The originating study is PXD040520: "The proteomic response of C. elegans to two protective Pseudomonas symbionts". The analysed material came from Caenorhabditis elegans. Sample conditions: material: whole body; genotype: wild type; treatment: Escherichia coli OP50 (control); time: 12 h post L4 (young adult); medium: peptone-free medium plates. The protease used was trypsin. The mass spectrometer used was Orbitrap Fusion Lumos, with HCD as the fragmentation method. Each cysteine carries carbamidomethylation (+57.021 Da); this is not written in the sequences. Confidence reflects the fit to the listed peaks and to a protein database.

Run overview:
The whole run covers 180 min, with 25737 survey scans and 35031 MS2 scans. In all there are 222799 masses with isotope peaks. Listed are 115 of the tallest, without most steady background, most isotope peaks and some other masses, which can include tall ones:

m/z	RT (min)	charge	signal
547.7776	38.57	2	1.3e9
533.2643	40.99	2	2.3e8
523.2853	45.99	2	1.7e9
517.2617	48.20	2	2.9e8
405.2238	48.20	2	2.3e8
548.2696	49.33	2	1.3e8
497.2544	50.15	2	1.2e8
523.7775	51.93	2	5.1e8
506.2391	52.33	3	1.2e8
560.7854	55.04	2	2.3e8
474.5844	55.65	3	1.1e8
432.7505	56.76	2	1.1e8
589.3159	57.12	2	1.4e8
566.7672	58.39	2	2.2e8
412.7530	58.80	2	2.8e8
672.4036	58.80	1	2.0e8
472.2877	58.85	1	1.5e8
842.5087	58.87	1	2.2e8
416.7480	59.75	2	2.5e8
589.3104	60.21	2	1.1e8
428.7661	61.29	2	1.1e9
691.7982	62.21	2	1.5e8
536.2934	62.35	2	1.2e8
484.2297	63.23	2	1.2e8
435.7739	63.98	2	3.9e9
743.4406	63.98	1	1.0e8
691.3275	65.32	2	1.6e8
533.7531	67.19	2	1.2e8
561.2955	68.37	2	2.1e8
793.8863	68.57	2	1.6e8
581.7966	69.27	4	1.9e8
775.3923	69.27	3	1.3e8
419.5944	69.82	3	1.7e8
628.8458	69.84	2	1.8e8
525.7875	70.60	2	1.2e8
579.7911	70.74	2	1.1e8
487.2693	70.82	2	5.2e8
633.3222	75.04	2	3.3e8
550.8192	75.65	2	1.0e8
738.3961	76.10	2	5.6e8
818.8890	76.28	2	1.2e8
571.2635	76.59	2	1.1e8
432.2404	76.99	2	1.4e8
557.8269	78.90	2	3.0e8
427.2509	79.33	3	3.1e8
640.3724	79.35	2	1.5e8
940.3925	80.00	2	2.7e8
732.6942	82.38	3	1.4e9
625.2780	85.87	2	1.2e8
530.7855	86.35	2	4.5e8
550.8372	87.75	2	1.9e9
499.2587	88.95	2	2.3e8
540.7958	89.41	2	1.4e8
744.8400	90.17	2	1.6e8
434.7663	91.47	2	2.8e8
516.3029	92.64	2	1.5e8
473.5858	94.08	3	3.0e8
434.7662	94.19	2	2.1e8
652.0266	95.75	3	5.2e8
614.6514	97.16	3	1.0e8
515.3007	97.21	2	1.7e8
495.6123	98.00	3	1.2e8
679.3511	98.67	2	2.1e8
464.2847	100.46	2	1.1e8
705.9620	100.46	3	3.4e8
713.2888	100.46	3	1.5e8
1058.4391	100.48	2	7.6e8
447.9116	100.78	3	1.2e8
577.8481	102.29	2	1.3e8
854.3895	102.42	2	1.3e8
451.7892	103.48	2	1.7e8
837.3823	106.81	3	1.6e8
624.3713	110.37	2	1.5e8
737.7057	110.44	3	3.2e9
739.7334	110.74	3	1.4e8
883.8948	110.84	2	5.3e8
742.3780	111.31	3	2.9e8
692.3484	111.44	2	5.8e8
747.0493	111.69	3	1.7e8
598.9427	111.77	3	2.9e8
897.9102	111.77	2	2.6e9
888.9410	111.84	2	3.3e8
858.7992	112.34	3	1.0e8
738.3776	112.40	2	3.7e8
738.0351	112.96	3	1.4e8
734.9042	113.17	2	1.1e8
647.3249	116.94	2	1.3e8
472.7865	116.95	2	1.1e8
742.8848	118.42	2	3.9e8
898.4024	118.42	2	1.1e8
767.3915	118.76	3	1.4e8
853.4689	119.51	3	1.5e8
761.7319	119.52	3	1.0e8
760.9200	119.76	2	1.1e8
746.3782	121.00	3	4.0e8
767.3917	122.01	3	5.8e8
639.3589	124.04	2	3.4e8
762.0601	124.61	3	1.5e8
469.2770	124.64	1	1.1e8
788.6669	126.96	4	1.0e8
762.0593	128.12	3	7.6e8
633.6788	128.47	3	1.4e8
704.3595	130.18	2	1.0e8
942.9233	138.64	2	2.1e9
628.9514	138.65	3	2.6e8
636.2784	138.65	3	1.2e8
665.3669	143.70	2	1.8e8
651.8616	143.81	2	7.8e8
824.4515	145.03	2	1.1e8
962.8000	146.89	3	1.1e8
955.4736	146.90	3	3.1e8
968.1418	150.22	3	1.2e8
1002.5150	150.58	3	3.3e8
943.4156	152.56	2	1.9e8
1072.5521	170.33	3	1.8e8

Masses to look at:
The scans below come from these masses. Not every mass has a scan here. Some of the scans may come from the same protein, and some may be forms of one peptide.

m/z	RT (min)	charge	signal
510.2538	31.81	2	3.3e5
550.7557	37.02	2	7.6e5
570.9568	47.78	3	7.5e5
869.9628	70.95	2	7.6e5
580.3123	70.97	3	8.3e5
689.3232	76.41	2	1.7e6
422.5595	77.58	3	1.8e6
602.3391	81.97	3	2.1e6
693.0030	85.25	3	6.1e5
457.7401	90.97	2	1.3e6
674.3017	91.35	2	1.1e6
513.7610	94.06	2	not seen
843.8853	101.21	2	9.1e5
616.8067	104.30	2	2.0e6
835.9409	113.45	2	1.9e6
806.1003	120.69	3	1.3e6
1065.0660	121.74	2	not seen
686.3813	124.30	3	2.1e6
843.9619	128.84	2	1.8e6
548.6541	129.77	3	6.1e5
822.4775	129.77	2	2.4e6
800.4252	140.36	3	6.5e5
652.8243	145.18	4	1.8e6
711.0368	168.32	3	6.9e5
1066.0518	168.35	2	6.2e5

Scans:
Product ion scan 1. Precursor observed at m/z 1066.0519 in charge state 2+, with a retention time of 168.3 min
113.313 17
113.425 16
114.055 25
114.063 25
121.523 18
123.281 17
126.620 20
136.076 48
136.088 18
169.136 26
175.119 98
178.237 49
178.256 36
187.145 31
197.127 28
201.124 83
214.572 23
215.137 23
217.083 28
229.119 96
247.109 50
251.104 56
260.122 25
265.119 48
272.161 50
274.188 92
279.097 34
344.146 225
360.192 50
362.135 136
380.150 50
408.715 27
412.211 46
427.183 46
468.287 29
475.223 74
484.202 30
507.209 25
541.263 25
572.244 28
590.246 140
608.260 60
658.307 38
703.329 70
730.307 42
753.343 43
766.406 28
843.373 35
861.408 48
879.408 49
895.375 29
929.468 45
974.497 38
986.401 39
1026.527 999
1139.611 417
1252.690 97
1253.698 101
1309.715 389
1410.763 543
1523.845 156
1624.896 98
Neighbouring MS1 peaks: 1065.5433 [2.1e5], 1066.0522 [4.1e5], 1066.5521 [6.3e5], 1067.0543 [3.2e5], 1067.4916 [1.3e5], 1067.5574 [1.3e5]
Matches:
1. DLDYTITGLLPYSLYEVR 99%
Peak annotations: 136.076 is imm(Y) | 175.119 is y1 | 187.145 is int. TI-28 | 197.127 is int. TI-18 | 201.124 is a2 | 215.137 is int. TI | 229.119 is b2 | 247.109 is int. YT-18 | 251.104 is int. YS | 265.119 is int. YT | 272.161 is int. ITG | 274.188 is y2 | 279.097 is int. DY | 344.146 is b3 | 507.209 is b4 | 590.246 is b5-18 | 608.260 is b5 | 703.329 is b6-18 | 753.343 is int. PYSLYE | 766.406 is y6 | 861.408 is b8-18 | 879.408 is b8 | 929.468 is y7 | 1026.527 is y8 | 1139.611 is y9 | 1252.690 is y10 | 1253.698 is y10 isotope | 1309.715 is y11 | 1410.763 is y12 | 1523.845 is y13 | 1624.896 is y14

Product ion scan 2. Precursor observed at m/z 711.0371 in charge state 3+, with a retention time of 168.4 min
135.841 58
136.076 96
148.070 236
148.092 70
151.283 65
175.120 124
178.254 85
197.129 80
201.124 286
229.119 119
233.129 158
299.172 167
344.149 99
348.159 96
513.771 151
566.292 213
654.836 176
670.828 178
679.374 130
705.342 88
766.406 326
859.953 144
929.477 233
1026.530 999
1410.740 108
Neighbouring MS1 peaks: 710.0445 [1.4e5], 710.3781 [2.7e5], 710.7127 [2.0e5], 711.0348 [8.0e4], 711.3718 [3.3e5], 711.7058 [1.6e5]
Same neutral mass as scan 1, in a different charge state and at about the same time. The peaks in common include scan 1's b2, b3, y1, y6, y7, y8 and y12.
Matches:
1. DLDYTITGLLPYSLYEVR 99%
Peak annotations: 136.076 is imm(Y) | 175.120 is y1 | 201.124 is a2 | 229.119 is b2 | 344.149 is b3 | 348.159 is int. PYS | 513.771 is y8^2 | 566.292 is y4 | 679.374 is y5 | 766.406 is y6 | 929.477 is y7 | 1026.530 is y8 | 1410.740 is y12

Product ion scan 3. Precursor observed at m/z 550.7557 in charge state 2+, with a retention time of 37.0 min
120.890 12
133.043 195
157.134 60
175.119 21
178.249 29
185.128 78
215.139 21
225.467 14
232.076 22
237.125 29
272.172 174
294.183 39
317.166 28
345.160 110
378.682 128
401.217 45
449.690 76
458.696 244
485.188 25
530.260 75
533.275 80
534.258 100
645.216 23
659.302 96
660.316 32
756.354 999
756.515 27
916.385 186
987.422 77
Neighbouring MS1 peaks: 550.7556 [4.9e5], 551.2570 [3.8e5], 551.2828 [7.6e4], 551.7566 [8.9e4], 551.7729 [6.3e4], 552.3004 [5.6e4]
Matches:
1. LACPEEEPR 99%
Peak annotations: 133.043 is imm(C(cam)) | 157.134 is a2 | 175.119 is y1 | 185.128 is b2 | 232.076 is int. AC | 272.172 is y2 | 317.166 is a3 | 345.160 is b3 | 378.682 is y6^2 | 401.217 is y3 | 449.690 is y7-18^2 | 458.696 is y7^2 | 485.188 is int. PEEE | 530.260 is y4 | 659.302 is y5 | 756.354 is y6 | 916.385 is y7 | 987.422 is y8

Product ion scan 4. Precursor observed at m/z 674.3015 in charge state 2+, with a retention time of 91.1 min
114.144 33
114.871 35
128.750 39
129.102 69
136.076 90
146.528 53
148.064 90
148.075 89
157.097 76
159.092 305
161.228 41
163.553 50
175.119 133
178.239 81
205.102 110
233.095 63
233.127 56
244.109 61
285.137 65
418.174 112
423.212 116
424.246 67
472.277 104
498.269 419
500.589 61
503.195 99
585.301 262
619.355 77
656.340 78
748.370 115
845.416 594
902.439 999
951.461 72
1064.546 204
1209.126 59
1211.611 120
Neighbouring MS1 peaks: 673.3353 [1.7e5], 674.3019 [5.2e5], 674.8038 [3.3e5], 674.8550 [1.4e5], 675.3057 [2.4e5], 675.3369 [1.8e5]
Matches:
1. DSGWGPYSPPER 99%
Peak annotations: 136.076 is imm(Y) | 159.092 is imm(W) | 175.119 is y1 | 244.109 is int. GW | 423.212 is y7^2 | 498.269 is y4 | 503.195 is b5 | 585.301 is y5 | 748.370 is y6 | 845.416 is y7 | 902.439 is y8

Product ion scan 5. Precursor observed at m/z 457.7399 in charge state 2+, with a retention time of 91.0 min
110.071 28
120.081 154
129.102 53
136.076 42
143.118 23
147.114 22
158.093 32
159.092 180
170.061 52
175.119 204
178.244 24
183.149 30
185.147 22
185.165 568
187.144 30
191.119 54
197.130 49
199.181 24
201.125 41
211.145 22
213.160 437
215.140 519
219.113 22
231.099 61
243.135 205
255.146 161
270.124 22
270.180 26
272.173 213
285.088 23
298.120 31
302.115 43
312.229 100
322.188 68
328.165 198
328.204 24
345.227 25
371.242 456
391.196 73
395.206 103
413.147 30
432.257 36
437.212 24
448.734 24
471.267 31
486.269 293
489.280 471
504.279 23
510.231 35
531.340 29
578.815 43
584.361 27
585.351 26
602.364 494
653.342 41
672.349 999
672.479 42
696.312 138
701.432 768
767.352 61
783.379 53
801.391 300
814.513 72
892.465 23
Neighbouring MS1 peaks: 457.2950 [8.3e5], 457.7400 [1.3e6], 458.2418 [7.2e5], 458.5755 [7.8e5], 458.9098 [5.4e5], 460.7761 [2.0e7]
Matches:
1. LEWDVPR 99%
Peak annotations: 158.093 is y1-17 | 159.092 is imm(W) | 175.119 is y1 | 197.130 is int. VP | 215.140 is a2 | 243.135 is b2 | 255.146 is y2-17 | 272.173 is y2 | 302.115 is int. WD | 328.165 is y5-17^2 | 371.242 is y3 | 448.734 is prec-18^2 | 486.269 is y4 | 672.349 is y5 | 783.379 is y6-18 | 801.391 is y6
Looks chimeric with: VIVLGSIGR/2 at m/z 457.30, with 213.160 is b2 | 312.229 is b3 | 345.227 is y3 | 432.257 is y4 | 489.280 is y5 | 602.364 is y6 | 701.432 is y7 | 814.513 is y8

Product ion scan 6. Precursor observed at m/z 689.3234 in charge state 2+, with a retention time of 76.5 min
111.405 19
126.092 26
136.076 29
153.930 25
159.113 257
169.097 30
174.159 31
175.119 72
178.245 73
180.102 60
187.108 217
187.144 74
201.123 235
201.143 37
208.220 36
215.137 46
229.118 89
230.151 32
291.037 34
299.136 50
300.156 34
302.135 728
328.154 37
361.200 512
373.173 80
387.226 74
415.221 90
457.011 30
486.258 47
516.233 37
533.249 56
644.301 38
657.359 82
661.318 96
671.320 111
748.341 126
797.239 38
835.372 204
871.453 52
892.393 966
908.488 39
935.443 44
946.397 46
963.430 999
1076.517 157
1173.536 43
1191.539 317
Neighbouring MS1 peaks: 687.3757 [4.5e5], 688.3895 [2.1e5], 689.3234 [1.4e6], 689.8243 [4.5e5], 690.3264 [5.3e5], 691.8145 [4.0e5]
Matches:
1. SVDIAGSSQGDWR 99%
Peak annotations: 159.113 is a2 | 169.097 is b2-18 | 175.119 is y1 | 187.108 is b2 | 201.123 is int. DI-28 | 229.118 is int. DI | 300.156 is int. DIA | 302.135 is b3 | 361.200 is y2 | 387.226 is a4 | 415.221 is b4 | 486.258 is b5 | 533.249 is y4 | 748.341 is y6 | 835.372 is y7 | 892.393 is y8 | 946.397 is y9-17 | 963.430 is y9 | 1076.517 is y10 | 1173.536 is y11-18 | 1191.539 is y11

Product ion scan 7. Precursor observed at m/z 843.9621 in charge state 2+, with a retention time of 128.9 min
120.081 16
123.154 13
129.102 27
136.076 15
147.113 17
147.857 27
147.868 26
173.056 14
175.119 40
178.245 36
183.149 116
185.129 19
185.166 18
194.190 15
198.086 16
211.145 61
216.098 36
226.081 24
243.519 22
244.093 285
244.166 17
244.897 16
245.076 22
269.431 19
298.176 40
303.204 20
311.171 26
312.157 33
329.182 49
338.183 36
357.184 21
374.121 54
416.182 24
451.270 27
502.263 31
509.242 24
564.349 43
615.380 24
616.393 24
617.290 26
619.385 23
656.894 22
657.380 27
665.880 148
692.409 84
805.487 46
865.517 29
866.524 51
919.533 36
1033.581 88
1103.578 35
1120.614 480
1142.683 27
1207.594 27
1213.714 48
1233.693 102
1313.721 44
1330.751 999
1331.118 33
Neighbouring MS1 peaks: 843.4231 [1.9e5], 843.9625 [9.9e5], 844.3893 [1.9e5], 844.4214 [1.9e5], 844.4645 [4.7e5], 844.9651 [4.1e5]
Matches:
1. GDALPISNNIQLLYR 99%
Peak annotations: 136.076 is imm(Y) | 173.056 is b2 | 175.119 is y1 | 183.149 is int. LP-28 | 185.129 is int. AL | 211.145 is int. LP | 216.098 is a3 | 226.081 is b3-18 | 244.093 is b3 | 298.176 is int. PIS | 338.183 is y2 | 451.270 is y3 | 564.349 is y4 | 665.880 is y11^2 | 692.409 is y5 | 805.487 is y6 | 919.533 is y7 | 1033.581 is y8 | 1103.578 is y9-17 | 1120.614 is y9 | 1233.693 is y10 | 1313.721 is y11-17 | 1330.751 is y11

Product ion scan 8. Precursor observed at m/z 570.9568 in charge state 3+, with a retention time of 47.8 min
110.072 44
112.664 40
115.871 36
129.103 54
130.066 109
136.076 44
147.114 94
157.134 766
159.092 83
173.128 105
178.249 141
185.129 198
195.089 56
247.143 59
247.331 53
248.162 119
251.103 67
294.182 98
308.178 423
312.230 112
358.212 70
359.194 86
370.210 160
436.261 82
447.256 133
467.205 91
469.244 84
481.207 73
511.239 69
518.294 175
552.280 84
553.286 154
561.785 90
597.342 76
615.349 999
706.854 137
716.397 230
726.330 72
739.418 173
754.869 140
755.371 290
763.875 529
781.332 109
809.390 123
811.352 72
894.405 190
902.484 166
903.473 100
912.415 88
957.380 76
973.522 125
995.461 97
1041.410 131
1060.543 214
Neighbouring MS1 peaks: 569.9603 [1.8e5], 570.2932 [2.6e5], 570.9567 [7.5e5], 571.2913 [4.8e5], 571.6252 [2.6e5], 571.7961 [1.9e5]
Matches:
1. AINSAGHSAWTPAAQTK 99%
Peak annotations: 110.072 is imm(H) | 129.103 is y1-18 | 147.114 is y1 | 157.134 is a2 | 159.092 is imm(W) | 185.129 is b2 | 195.089 is int. GH | 248.162 is y2 | 308.178 is y6^2 | 358.212 is y3-18 | 359.194 is y3-17 | 447.256 is y4 | 469.244 is int. PAAQT | 518.294 is y5 | 597.342 is y6-18 | 615.349 is y6 | 706.854 is y14^2 | 716.397 is y7 | 754.869 is y15-18^2 | 755.371 is y15-17^2 | 763.875 is y15^2 | 809.390 is b9 | 902.484 is y8 | 973.522 is y9 | 995.461 is b10 | 1060.543 is y10

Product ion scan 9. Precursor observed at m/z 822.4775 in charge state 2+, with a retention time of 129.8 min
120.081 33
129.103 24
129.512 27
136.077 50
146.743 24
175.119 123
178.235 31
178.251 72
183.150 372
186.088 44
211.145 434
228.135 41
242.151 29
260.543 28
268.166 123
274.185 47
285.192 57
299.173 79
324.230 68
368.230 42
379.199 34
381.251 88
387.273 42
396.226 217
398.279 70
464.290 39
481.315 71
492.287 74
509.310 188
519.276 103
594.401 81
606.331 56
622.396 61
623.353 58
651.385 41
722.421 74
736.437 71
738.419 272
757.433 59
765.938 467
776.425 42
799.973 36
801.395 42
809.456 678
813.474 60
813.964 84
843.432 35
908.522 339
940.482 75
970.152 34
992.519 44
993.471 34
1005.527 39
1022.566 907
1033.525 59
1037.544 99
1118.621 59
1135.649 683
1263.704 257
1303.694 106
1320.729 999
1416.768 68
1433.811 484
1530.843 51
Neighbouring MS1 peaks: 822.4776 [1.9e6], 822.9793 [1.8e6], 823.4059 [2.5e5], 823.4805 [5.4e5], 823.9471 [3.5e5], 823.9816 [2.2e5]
Matches:
1. LPLGQLNVASTYLVR 99%
Peak annotations: 136.077 is imm(Y) | 175.119 is y1 | 183.150 is a2 | 186.088 is int. GQ | 211.145 is b2 | 228.135 is int. LN | 242.151 is int. QL | 268.166 is int. PLG | 274.185 is y2 | 299.173 is int. LGQ | 324.230 is b3 | 381.251 is b4 | 387.273 is y3 | 396.226 is y7-18^2 | 481.315 is a5 | 492.287 is b5-17 | 509.310 is b5 | 594.401 is a6 | 622.396 is b6 | 623.353 is y11-18^2 | 651.385 is y5 | 736.437 is b7 | 738.419 is y6 | 765.938 is y14^2 | 809.456 is y7 | 813.474 is prec-18^2 | 813.964 is prec-17^2 | 908.522 is y8 | 1022.566 is y9 | 1118.621 is y10-17 | 1135.649 is y10 | 1263.704 is y11 | 1303.694 is y12-17 | 1320.729 is y12 | 1433.811 is y13

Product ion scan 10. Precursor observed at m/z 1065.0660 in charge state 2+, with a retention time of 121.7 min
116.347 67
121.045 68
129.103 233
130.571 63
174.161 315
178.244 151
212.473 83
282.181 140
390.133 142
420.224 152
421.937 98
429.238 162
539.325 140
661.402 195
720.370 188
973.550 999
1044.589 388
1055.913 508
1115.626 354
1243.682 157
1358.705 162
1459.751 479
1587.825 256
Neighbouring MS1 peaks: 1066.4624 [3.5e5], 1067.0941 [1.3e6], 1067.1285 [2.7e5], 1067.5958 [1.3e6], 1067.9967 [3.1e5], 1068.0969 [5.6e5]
Matches:
1. VSLEIQTDQAAPSGAPLYLR 90%
Peak annotations: 282.181 is b3-18 | 429.238 is b4 | 661.402 is y5 | 973.550 is y9 | 1044.589 is y10 | 1115.626 is y11 | 1243.682 is y12 | 1358.705 is y13 | 1459.751 is y14 | 1587.825 is y15

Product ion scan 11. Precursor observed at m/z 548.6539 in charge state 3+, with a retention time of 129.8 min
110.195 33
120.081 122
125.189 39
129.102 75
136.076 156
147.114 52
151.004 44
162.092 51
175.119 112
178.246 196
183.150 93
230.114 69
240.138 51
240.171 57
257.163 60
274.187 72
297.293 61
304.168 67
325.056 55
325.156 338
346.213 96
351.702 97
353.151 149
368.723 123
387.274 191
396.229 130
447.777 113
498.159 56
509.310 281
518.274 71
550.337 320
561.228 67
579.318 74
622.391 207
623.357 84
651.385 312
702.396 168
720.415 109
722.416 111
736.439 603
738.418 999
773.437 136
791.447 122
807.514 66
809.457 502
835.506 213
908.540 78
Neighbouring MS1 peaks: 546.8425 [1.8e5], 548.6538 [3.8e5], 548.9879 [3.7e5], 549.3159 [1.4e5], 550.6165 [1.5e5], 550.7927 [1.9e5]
Same neutral mass as scan 9, in a different charge state and at about the same time. Shared peaks include scan 9's b6, b7, y1, y2, y3, y5, y6 and y7.
Matches:
1. LPLGQLNVASTYLVR 99%
Peak annotations: 136.076 is imm(Y) | 175.119 is y1 | 183.150 is a2 | 257.163 is y2-17 | 274.187 is y2 | 387.274 is y3 | 396.229 is y7-18^2 | 509.310 is b5 | 550.337 is y4 | 622.391 is b6 | 623.357 is y11-18^2 | 651.385 is y5 | 736.439 is b7 | 738.418 is y6 | 791.447 is y7-18 | 807.514 is a8 | 809.457 is y7 | 835.506 is b8

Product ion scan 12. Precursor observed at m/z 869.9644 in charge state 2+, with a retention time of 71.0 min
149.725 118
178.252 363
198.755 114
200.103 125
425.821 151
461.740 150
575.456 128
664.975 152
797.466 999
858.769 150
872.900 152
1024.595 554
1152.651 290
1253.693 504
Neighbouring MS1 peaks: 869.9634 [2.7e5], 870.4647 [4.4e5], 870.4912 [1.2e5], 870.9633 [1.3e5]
Matches:
1. AQSAQTQGVAPGAVANLR 90%
Peak annotations: 200.103 is b2 | 797.466 is y8 | 1024.595 is y11 | 1152.651 is y12 | 1253.693 is y13

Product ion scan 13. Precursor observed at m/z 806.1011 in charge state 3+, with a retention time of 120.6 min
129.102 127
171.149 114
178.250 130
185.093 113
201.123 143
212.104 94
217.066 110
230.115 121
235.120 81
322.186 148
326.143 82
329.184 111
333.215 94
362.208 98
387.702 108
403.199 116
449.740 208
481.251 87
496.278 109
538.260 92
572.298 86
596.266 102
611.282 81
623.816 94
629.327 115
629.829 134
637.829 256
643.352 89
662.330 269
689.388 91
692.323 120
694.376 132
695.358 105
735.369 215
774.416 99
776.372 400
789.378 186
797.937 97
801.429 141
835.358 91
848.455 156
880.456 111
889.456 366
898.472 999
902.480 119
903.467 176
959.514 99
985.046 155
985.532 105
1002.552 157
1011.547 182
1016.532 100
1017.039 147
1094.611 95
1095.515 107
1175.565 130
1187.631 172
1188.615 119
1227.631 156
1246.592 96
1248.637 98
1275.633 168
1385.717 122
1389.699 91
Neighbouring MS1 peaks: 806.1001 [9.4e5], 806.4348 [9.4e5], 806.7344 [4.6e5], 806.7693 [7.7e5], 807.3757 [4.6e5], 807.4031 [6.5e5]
Matches:
1. QTVTQPHVSVTNLLPGTFYSVK 90%
Peak annotations: 129.102 is y1-18 | 212.104 is b2-18 | 230.115 is b2 | 329.184 is b3 | 333.215 is y3 | 387.702 is b7-18^2 | 403.199 is int. PGTF | 449.740 is y8^2 | 496.278 is y4 | 637.829 is b12-18^2 | 643.352 is y5 | 694.376 is b13-18^2 | 880.456 is y8-18 | 898.472 is y8 | 985.046 is y18-18^2 | 985.532 is y18-17^2 | 1275.633 is b12-17

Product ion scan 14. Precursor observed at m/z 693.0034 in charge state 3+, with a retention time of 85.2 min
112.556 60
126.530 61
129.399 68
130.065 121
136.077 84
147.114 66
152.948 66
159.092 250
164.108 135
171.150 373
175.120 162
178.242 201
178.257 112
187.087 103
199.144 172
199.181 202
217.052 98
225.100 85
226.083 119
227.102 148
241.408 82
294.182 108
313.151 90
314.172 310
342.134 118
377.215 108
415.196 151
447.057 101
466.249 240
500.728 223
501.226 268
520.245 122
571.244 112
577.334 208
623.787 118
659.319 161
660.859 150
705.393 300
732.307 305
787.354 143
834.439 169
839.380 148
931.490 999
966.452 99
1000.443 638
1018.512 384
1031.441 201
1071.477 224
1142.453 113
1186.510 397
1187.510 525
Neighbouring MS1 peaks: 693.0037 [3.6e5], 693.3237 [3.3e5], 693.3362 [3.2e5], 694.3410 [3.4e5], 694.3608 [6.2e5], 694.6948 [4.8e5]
Matches:
1. ATNQVGSSQWSPEQSITTR 90%
Peak annotations: 159.092 is imm(W) | 175.120 is y1 | 377.215 is y3 | 415.196 is b4 | 466.249 is y8^2 | 577.334 is y5 | 705.393 is y6 | 834.439 is y7 | 931.490 is y8
Looks chimeric with: VVDAPEDFYSSR/2 at m/z 692.82, with 199.144 is b2 | 314.172 is b3 | 659.319 is y5 | 1000.443 is y8 | 1071.477 is y9 | 1186.510 is y10

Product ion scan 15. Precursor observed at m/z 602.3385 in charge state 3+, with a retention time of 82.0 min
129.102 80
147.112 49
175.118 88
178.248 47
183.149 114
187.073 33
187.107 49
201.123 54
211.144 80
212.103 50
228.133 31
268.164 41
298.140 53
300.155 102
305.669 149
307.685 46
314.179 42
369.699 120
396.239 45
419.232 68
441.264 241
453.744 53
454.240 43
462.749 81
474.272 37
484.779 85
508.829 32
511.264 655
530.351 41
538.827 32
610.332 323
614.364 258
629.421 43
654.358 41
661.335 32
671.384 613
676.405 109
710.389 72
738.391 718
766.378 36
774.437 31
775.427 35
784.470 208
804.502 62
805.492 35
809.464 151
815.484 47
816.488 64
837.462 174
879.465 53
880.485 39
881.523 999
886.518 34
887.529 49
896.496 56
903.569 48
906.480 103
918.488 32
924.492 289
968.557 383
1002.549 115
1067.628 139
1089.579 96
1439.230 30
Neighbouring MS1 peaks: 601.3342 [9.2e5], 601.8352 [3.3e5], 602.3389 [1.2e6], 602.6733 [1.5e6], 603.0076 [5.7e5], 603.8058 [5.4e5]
Matches:
1. RAPADVQVSPLGPTQIR 99%
Peak annotations: 175.118 is y1 | 183.149 is int. PL-28 | 187.073 is int. AD | 187.107 is int. VS | 211.144 is int. PL | 228.133 is int. VQ | 268.164 is int. PLG | 305.669 is b6^2 | 307.685 is y5^2 | 369.699 is b7^2 | 396.239 is b4 | 419.232 is b8^2 | 441.264 is y8^2 | 453.744 is b9-18^2 | 454.240 is b9-17^2 | 462.749 is b9^2 | 484.779 is y9^2 | 511.264 is b5 | 610.332 is b6 | 614.364 is y5 | 654.358 is y6-17 | 671.384 is y6 | 738.391 is b7 | 784.470 is y7 | 809.464 is a8 | 837.462 is b8 | 881.523 is y8 | 896.496 is a9 | 906.480 is b9-18 | 924.492 is b9 | 968.557 is y9 | 1067.628 is y10

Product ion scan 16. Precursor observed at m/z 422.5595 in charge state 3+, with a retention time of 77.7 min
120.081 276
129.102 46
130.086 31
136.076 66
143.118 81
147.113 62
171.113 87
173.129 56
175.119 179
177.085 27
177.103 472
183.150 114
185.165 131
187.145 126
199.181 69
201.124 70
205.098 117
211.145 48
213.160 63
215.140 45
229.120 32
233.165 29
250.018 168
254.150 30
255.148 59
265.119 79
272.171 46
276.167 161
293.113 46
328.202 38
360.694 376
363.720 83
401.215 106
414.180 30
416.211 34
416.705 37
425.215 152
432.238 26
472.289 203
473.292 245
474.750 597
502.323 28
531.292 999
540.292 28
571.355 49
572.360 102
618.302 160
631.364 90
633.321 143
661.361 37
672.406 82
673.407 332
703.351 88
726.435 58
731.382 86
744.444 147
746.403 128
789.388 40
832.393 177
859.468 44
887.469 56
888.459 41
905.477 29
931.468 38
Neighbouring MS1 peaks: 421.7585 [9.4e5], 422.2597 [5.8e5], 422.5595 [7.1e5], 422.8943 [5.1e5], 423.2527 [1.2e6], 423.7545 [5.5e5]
Matches:
1. GFLVEYRPER 99%
Peak annotations: 120.081 is imm(F) | 136.076 is imm(Y) | 175.119 is y1 | 177.103 is a2 | 185.165 is int. LV-28 | 201.124 is int. VE-28 | 205.098 is b2 | 213.160 is int. LV | 229.120 is int. VE | 265.119 is int. EY-28 | 293.113 is int. EY | 360.694 is y5^2 | 401.215 is y3 | 416.211 is y6-18^2 | 416.705 is y6-17^2 | 425.215 is y6^2 | 474.750 is y7^2 | 531.292 is y8^2 | 540.292 is y4-17 | 703.351 is y5-17 | 832.393 is y6-17 | 931.468 is y7-17

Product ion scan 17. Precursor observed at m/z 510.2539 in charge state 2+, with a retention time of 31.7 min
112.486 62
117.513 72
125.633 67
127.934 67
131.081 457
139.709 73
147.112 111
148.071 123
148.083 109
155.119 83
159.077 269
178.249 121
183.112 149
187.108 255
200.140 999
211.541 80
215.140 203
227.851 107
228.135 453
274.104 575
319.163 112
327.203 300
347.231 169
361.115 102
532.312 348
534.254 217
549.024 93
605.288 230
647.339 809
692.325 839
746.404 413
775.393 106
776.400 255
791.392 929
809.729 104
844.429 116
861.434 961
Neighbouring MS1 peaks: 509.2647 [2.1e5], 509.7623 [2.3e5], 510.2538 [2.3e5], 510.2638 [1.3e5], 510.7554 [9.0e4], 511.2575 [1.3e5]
Matches:
1. SADVDGQSIK 99%
Peak annotations: 131.081 is a2 | 147.112 is y1 | 159.077 is b2 | 274.104 is b3 | 347.231 is y3 | 532.312 is y5 | 647.339 is y6 | 746.404 is y7 | 861.434 is y8

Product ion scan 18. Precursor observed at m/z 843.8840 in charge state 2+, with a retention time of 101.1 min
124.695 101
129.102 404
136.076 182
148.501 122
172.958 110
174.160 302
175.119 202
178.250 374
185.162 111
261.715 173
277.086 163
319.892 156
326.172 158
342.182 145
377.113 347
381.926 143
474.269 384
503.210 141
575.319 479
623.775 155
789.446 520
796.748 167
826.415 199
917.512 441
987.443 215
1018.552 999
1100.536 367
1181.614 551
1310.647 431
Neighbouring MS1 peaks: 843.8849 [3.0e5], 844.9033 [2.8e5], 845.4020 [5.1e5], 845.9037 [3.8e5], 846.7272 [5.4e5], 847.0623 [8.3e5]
Matches:
1. DNM(+15.99)EYTQTLTGLER 99%
Peak annotations: 136.076 is imm(Y) | 175.119 is y1 | 277.086 is int. M(+15.99)E | 377.113 is b3 | 474.269 is y4 | 575.319 is y5 | 789.446 is y7 | 917.512 is y8 | 1018.552 is y9 | 1181.614 is y10 | 1310.647 is y11

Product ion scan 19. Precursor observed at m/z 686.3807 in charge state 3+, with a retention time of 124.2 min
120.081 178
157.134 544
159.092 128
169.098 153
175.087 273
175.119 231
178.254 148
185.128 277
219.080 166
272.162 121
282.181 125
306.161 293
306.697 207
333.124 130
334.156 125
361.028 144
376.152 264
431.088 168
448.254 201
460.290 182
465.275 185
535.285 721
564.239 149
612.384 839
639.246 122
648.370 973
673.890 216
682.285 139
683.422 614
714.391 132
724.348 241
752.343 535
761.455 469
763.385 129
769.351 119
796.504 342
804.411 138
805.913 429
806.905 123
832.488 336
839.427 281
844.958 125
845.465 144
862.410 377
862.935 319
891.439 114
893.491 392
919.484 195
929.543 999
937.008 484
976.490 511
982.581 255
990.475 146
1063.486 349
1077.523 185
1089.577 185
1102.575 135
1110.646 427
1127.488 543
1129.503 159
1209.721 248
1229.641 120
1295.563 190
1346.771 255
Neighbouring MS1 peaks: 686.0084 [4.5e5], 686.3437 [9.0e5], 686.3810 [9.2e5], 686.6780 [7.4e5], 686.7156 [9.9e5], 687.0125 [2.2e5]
Matches:
1. ALSPNEVHVQWLAPLVQR 99%
Peak annotations: 157.134 is a2 | 159.092 is imm(W) | 175.119 is y1 | 185.128 is b2 | 272.162 is b3 | 282.181 is int. LAP | 306.697 is y5^2 | 612.384 is y5 | 673.890 is y11^2 | 683.422 is y6 | 763.385 is b14-17^2 | 796.504 is y7 | 844.958 is y14^2 | 845.465 is y14^2 isotope | 893.491 is y15^2 | 937.008 is y16^2 | 982.581 is y8 | 1110.646 is y9 | 1209.721 is y10 | 1346.771 is y11

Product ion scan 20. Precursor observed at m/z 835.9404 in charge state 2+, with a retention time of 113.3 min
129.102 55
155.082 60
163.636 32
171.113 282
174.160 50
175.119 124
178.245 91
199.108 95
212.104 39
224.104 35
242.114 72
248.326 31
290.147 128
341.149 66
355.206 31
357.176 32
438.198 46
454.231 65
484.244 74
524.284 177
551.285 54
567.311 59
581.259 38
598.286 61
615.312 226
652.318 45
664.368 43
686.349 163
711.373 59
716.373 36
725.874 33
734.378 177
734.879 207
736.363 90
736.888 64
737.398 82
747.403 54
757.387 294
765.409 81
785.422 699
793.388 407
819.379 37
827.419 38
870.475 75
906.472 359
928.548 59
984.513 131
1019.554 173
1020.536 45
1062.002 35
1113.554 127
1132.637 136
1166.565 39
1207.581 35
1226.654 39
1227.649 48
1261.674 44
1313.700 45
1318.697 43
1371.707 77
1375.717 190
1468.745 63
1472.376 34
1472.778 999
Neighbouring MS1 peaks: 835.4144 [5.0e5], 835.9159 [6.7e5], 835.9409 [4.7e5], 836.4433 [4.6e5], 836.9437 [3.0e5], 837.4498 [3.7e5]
Matches:
1. TPPGGELIIGPDVSYR 99%
Peak annotations: 155.082 is int. PG | 171.113 is a2 | 175.119 is y1 | 199.108 is b2 | 212.104 is int. PGG | 357.176 is int. GGEL | 438.198 is int. PPGGE | 454.231 is int. PGGEL | 524.284 is y4 | 551.285 is int. PPGGEL | 567.311 is int. PGGELI | 652.318 is b7 | 736.363 is y6 | 736.888 is y14^2 | 747.403 is b8-18 | 765.409 is b8 | 785.422 is y15^2 | 793.388 is y7 | 827.419 is prec-17^2 | 906.472 is y8 | 1019.554 is y9 | 1132.637 is y10 | 1261.674 is y11 | 1318.697 is y12 | 1375.717 is y13 | 1472.778 is y14
Looks chimeric with: MAPGSLENLAAPIDDR/2 at m/z 835.41, with 290.147 is y2 | 615.312 is y5 | 686.349 is y6 | 757.387 is y7 | 870.475 is y8 | 984.513 is y9 | 1113.554 is y10

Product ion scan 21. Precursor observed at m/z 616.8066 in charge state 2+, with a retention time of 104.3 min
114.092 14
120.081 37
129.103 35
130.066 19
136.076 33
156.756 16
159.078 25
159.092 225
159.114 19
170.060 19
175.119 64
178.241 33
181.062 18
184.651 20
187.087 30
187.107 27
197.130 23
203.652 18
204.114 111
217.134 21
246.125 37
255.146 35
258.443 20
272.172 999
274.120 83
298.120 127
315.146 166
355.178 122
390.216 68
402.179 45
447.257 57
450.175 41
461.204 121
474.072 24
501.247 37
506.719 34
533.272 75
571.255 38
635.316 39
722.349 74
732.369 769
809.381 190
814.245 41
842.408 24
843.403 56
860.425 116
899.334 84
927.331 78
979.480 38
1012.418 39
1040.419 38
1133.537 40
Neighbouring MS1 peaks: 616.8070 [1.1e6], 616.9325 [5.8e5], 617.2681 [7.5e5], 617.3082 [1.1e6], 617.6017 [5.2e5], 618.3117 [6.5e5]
Matches:
1. VSWQPFTDPR 99%
Peak annotations: 120.081 is imm(F) | 159.092 is imm(W) | 159.114 is a2 | 175.119 is y1 | 187.107 is b2 | 246.125 is int. SW-28 | 255.146 is y2-17 | 272.172 is y2 | 274.120 is int. SW | 315.146 is int. WQ | 355.178 is b3-18 | 402.179 is int. SWQ | 461.204 is int. PFTD | 501.247 is b4 | 635.316 is y5 | 732.369 is y6 | 843.403 is y7-17 | 860.425 is y7 | 1133.537 is y9

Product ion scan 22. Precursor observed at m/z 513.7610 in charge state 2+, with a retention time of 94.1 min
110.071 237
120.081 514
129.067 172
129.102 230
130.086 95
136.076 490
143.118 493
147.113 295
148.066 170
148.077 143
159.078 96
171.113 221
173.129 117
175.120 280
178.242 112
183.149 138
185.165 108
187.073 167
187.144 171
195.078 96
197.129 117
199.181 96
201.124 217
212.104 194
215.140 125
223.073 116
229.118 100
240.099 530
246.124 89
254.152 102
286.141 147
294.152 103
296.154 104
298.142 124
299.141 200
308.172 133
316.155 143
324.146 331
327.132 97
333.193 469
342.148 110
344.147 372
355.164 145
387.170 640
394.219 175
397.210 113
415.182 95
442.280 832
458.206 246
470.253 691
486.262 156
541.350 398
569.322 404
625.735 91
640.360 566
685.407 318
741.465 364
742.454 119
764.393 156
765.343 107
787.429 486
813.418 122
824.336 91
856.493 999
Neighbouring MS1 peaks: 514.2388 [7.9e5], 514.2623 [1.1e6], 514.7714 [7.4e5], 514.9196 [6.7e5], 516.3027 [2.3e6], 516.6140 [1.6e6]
Matches:
1. (-17.03)-QQFAVHWK 99%
Peak annotations: 110.071 is imm(H) | 120.081 is imm(F) | 129.102 is y1-18 | 130.086 is y1-17 | 147.113 is y1 | 212.104 is a2 | 223.073 is b2-17 | 240.099 is b2 | 308.172 is int. AVH | 333.193 is y2 | 387.170 is b3 | 394.219 is y6^2 | 458.206 is b4 | 470.253 is y3 | 569.322 is y4 | 640.360 is y5 | 787.429 is y6

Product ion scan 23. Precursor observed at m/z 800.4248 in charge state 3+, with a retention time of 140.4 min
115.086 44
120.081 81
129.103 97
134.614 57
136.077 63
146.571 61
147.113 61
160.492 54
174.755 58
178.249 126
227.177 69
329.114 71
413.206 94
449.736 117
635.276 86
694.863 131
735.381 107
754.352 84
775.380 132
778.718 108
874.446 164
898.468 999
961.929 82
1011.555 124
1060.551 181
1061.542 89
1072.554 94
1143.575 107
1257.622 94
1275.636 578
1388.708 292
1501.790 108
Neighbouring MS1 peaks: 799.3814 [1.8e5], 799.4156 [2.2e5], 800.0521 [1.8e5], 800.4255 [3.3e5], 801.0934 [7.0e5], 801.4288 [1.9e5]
Matches:
1. (-17.03)-QTVTQPHVSVTNLLPGTFYSVK 90%
Peak annotations: 120.081 is imm(F) | 129.103 is y1-18 | 136.077 is imm(Y) | 147.113 is y1 | 227.177 is int. LL | 413.206 is b4 | 449.736 is y8^2 | 694.863 is b13^2 | 775.380 is b7 | 874.446 is b8 | 898.468 is y8 | 1011.555 is y9 | 1060.551 is b10 | 1143.575 is b11-18 | 1257.622 is b12-18 | 1275.636 is b12 | 1388.708 is b13 | 1501.790 is b14

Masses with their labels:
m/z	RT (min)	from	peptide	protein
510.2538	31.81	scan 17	SADVDGQSIK	let-805
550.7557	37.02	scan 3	LACPEEEPR	let-805
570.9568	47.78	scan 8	AINSAGHSAWTPAAQTK	let-805
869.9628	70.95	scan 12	AQSAQTQGVAPGAVANLR	let-805
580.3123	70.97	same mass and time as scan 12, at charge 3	AQSAQTQGVAPGAVANLR	let-805
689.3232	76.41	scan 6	SVDIAGSSQGDWR	let-805
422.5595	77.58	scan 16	GFLVEYRPER	let-805
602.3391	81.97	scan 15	RAPADVQVSPLGPTQIR	let-805
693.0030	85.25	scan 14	ATNQVGSSQWSPEQSITTR	let-805
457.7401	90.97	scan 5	LEWDVPR	let-805
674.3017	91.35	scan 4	DSGWGPYSPPER	let-805
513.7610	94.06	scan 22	(-17.03)-QQFAVHWK	let-805
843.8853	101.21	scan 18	DNM(+15.99)EYTQTLTGLER	let-805
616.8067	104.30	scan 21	VSWQPFTDPR	let-805
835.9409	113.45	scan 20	TPPGGELIIGPDVSYR	let-805
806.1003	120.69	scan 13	QTVTQPHVSVTNLLPGTFYSVK	let-805
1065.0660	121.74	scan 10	VSLEIQTDQAAPSGAPLYLR	let-805
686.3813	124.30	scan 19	ALSPNEVHVQWLAPLVQR	let-805
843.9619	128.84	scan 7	GDALPISNNIQLLYR	let-805
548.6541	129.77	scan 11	LPLGQLNVASTYLVR	let-805
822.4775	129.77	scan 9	LPLGQLNVASTYLVR	let-805
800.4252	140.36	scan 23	(-17.03)-QTVTQPHVSVTNLLPGTFYSVK	let-805
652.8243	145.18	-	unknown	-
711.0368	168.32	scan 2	DLDYTITGLLPYSLYEVR	let-805
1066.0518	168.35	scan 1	DLDYTITGLLPYSLYEVR	let-805

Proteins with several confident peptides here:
- Scans 1, 2, 3, 4, 5, 6, 7, 8, 9, 10, 11, 12, 13, 14, 15, 16, 17, 18, 19, 20, 21, 22 and 23: 20 peptides of Fibronectin type-III domain-containing protein (let-805, Q9UB28). These scans cover residues 63-72, 188-209, 233-247, 254-263, 346-353, 445-461, 738-752, 832-844, 957-970, 1077-1109, 1204-1220, 1288-1305, 1387-1406, 1599-1610, 1888-1906, 1920-1937, 1953-1961 and 1975-1992 of its 4450 residues.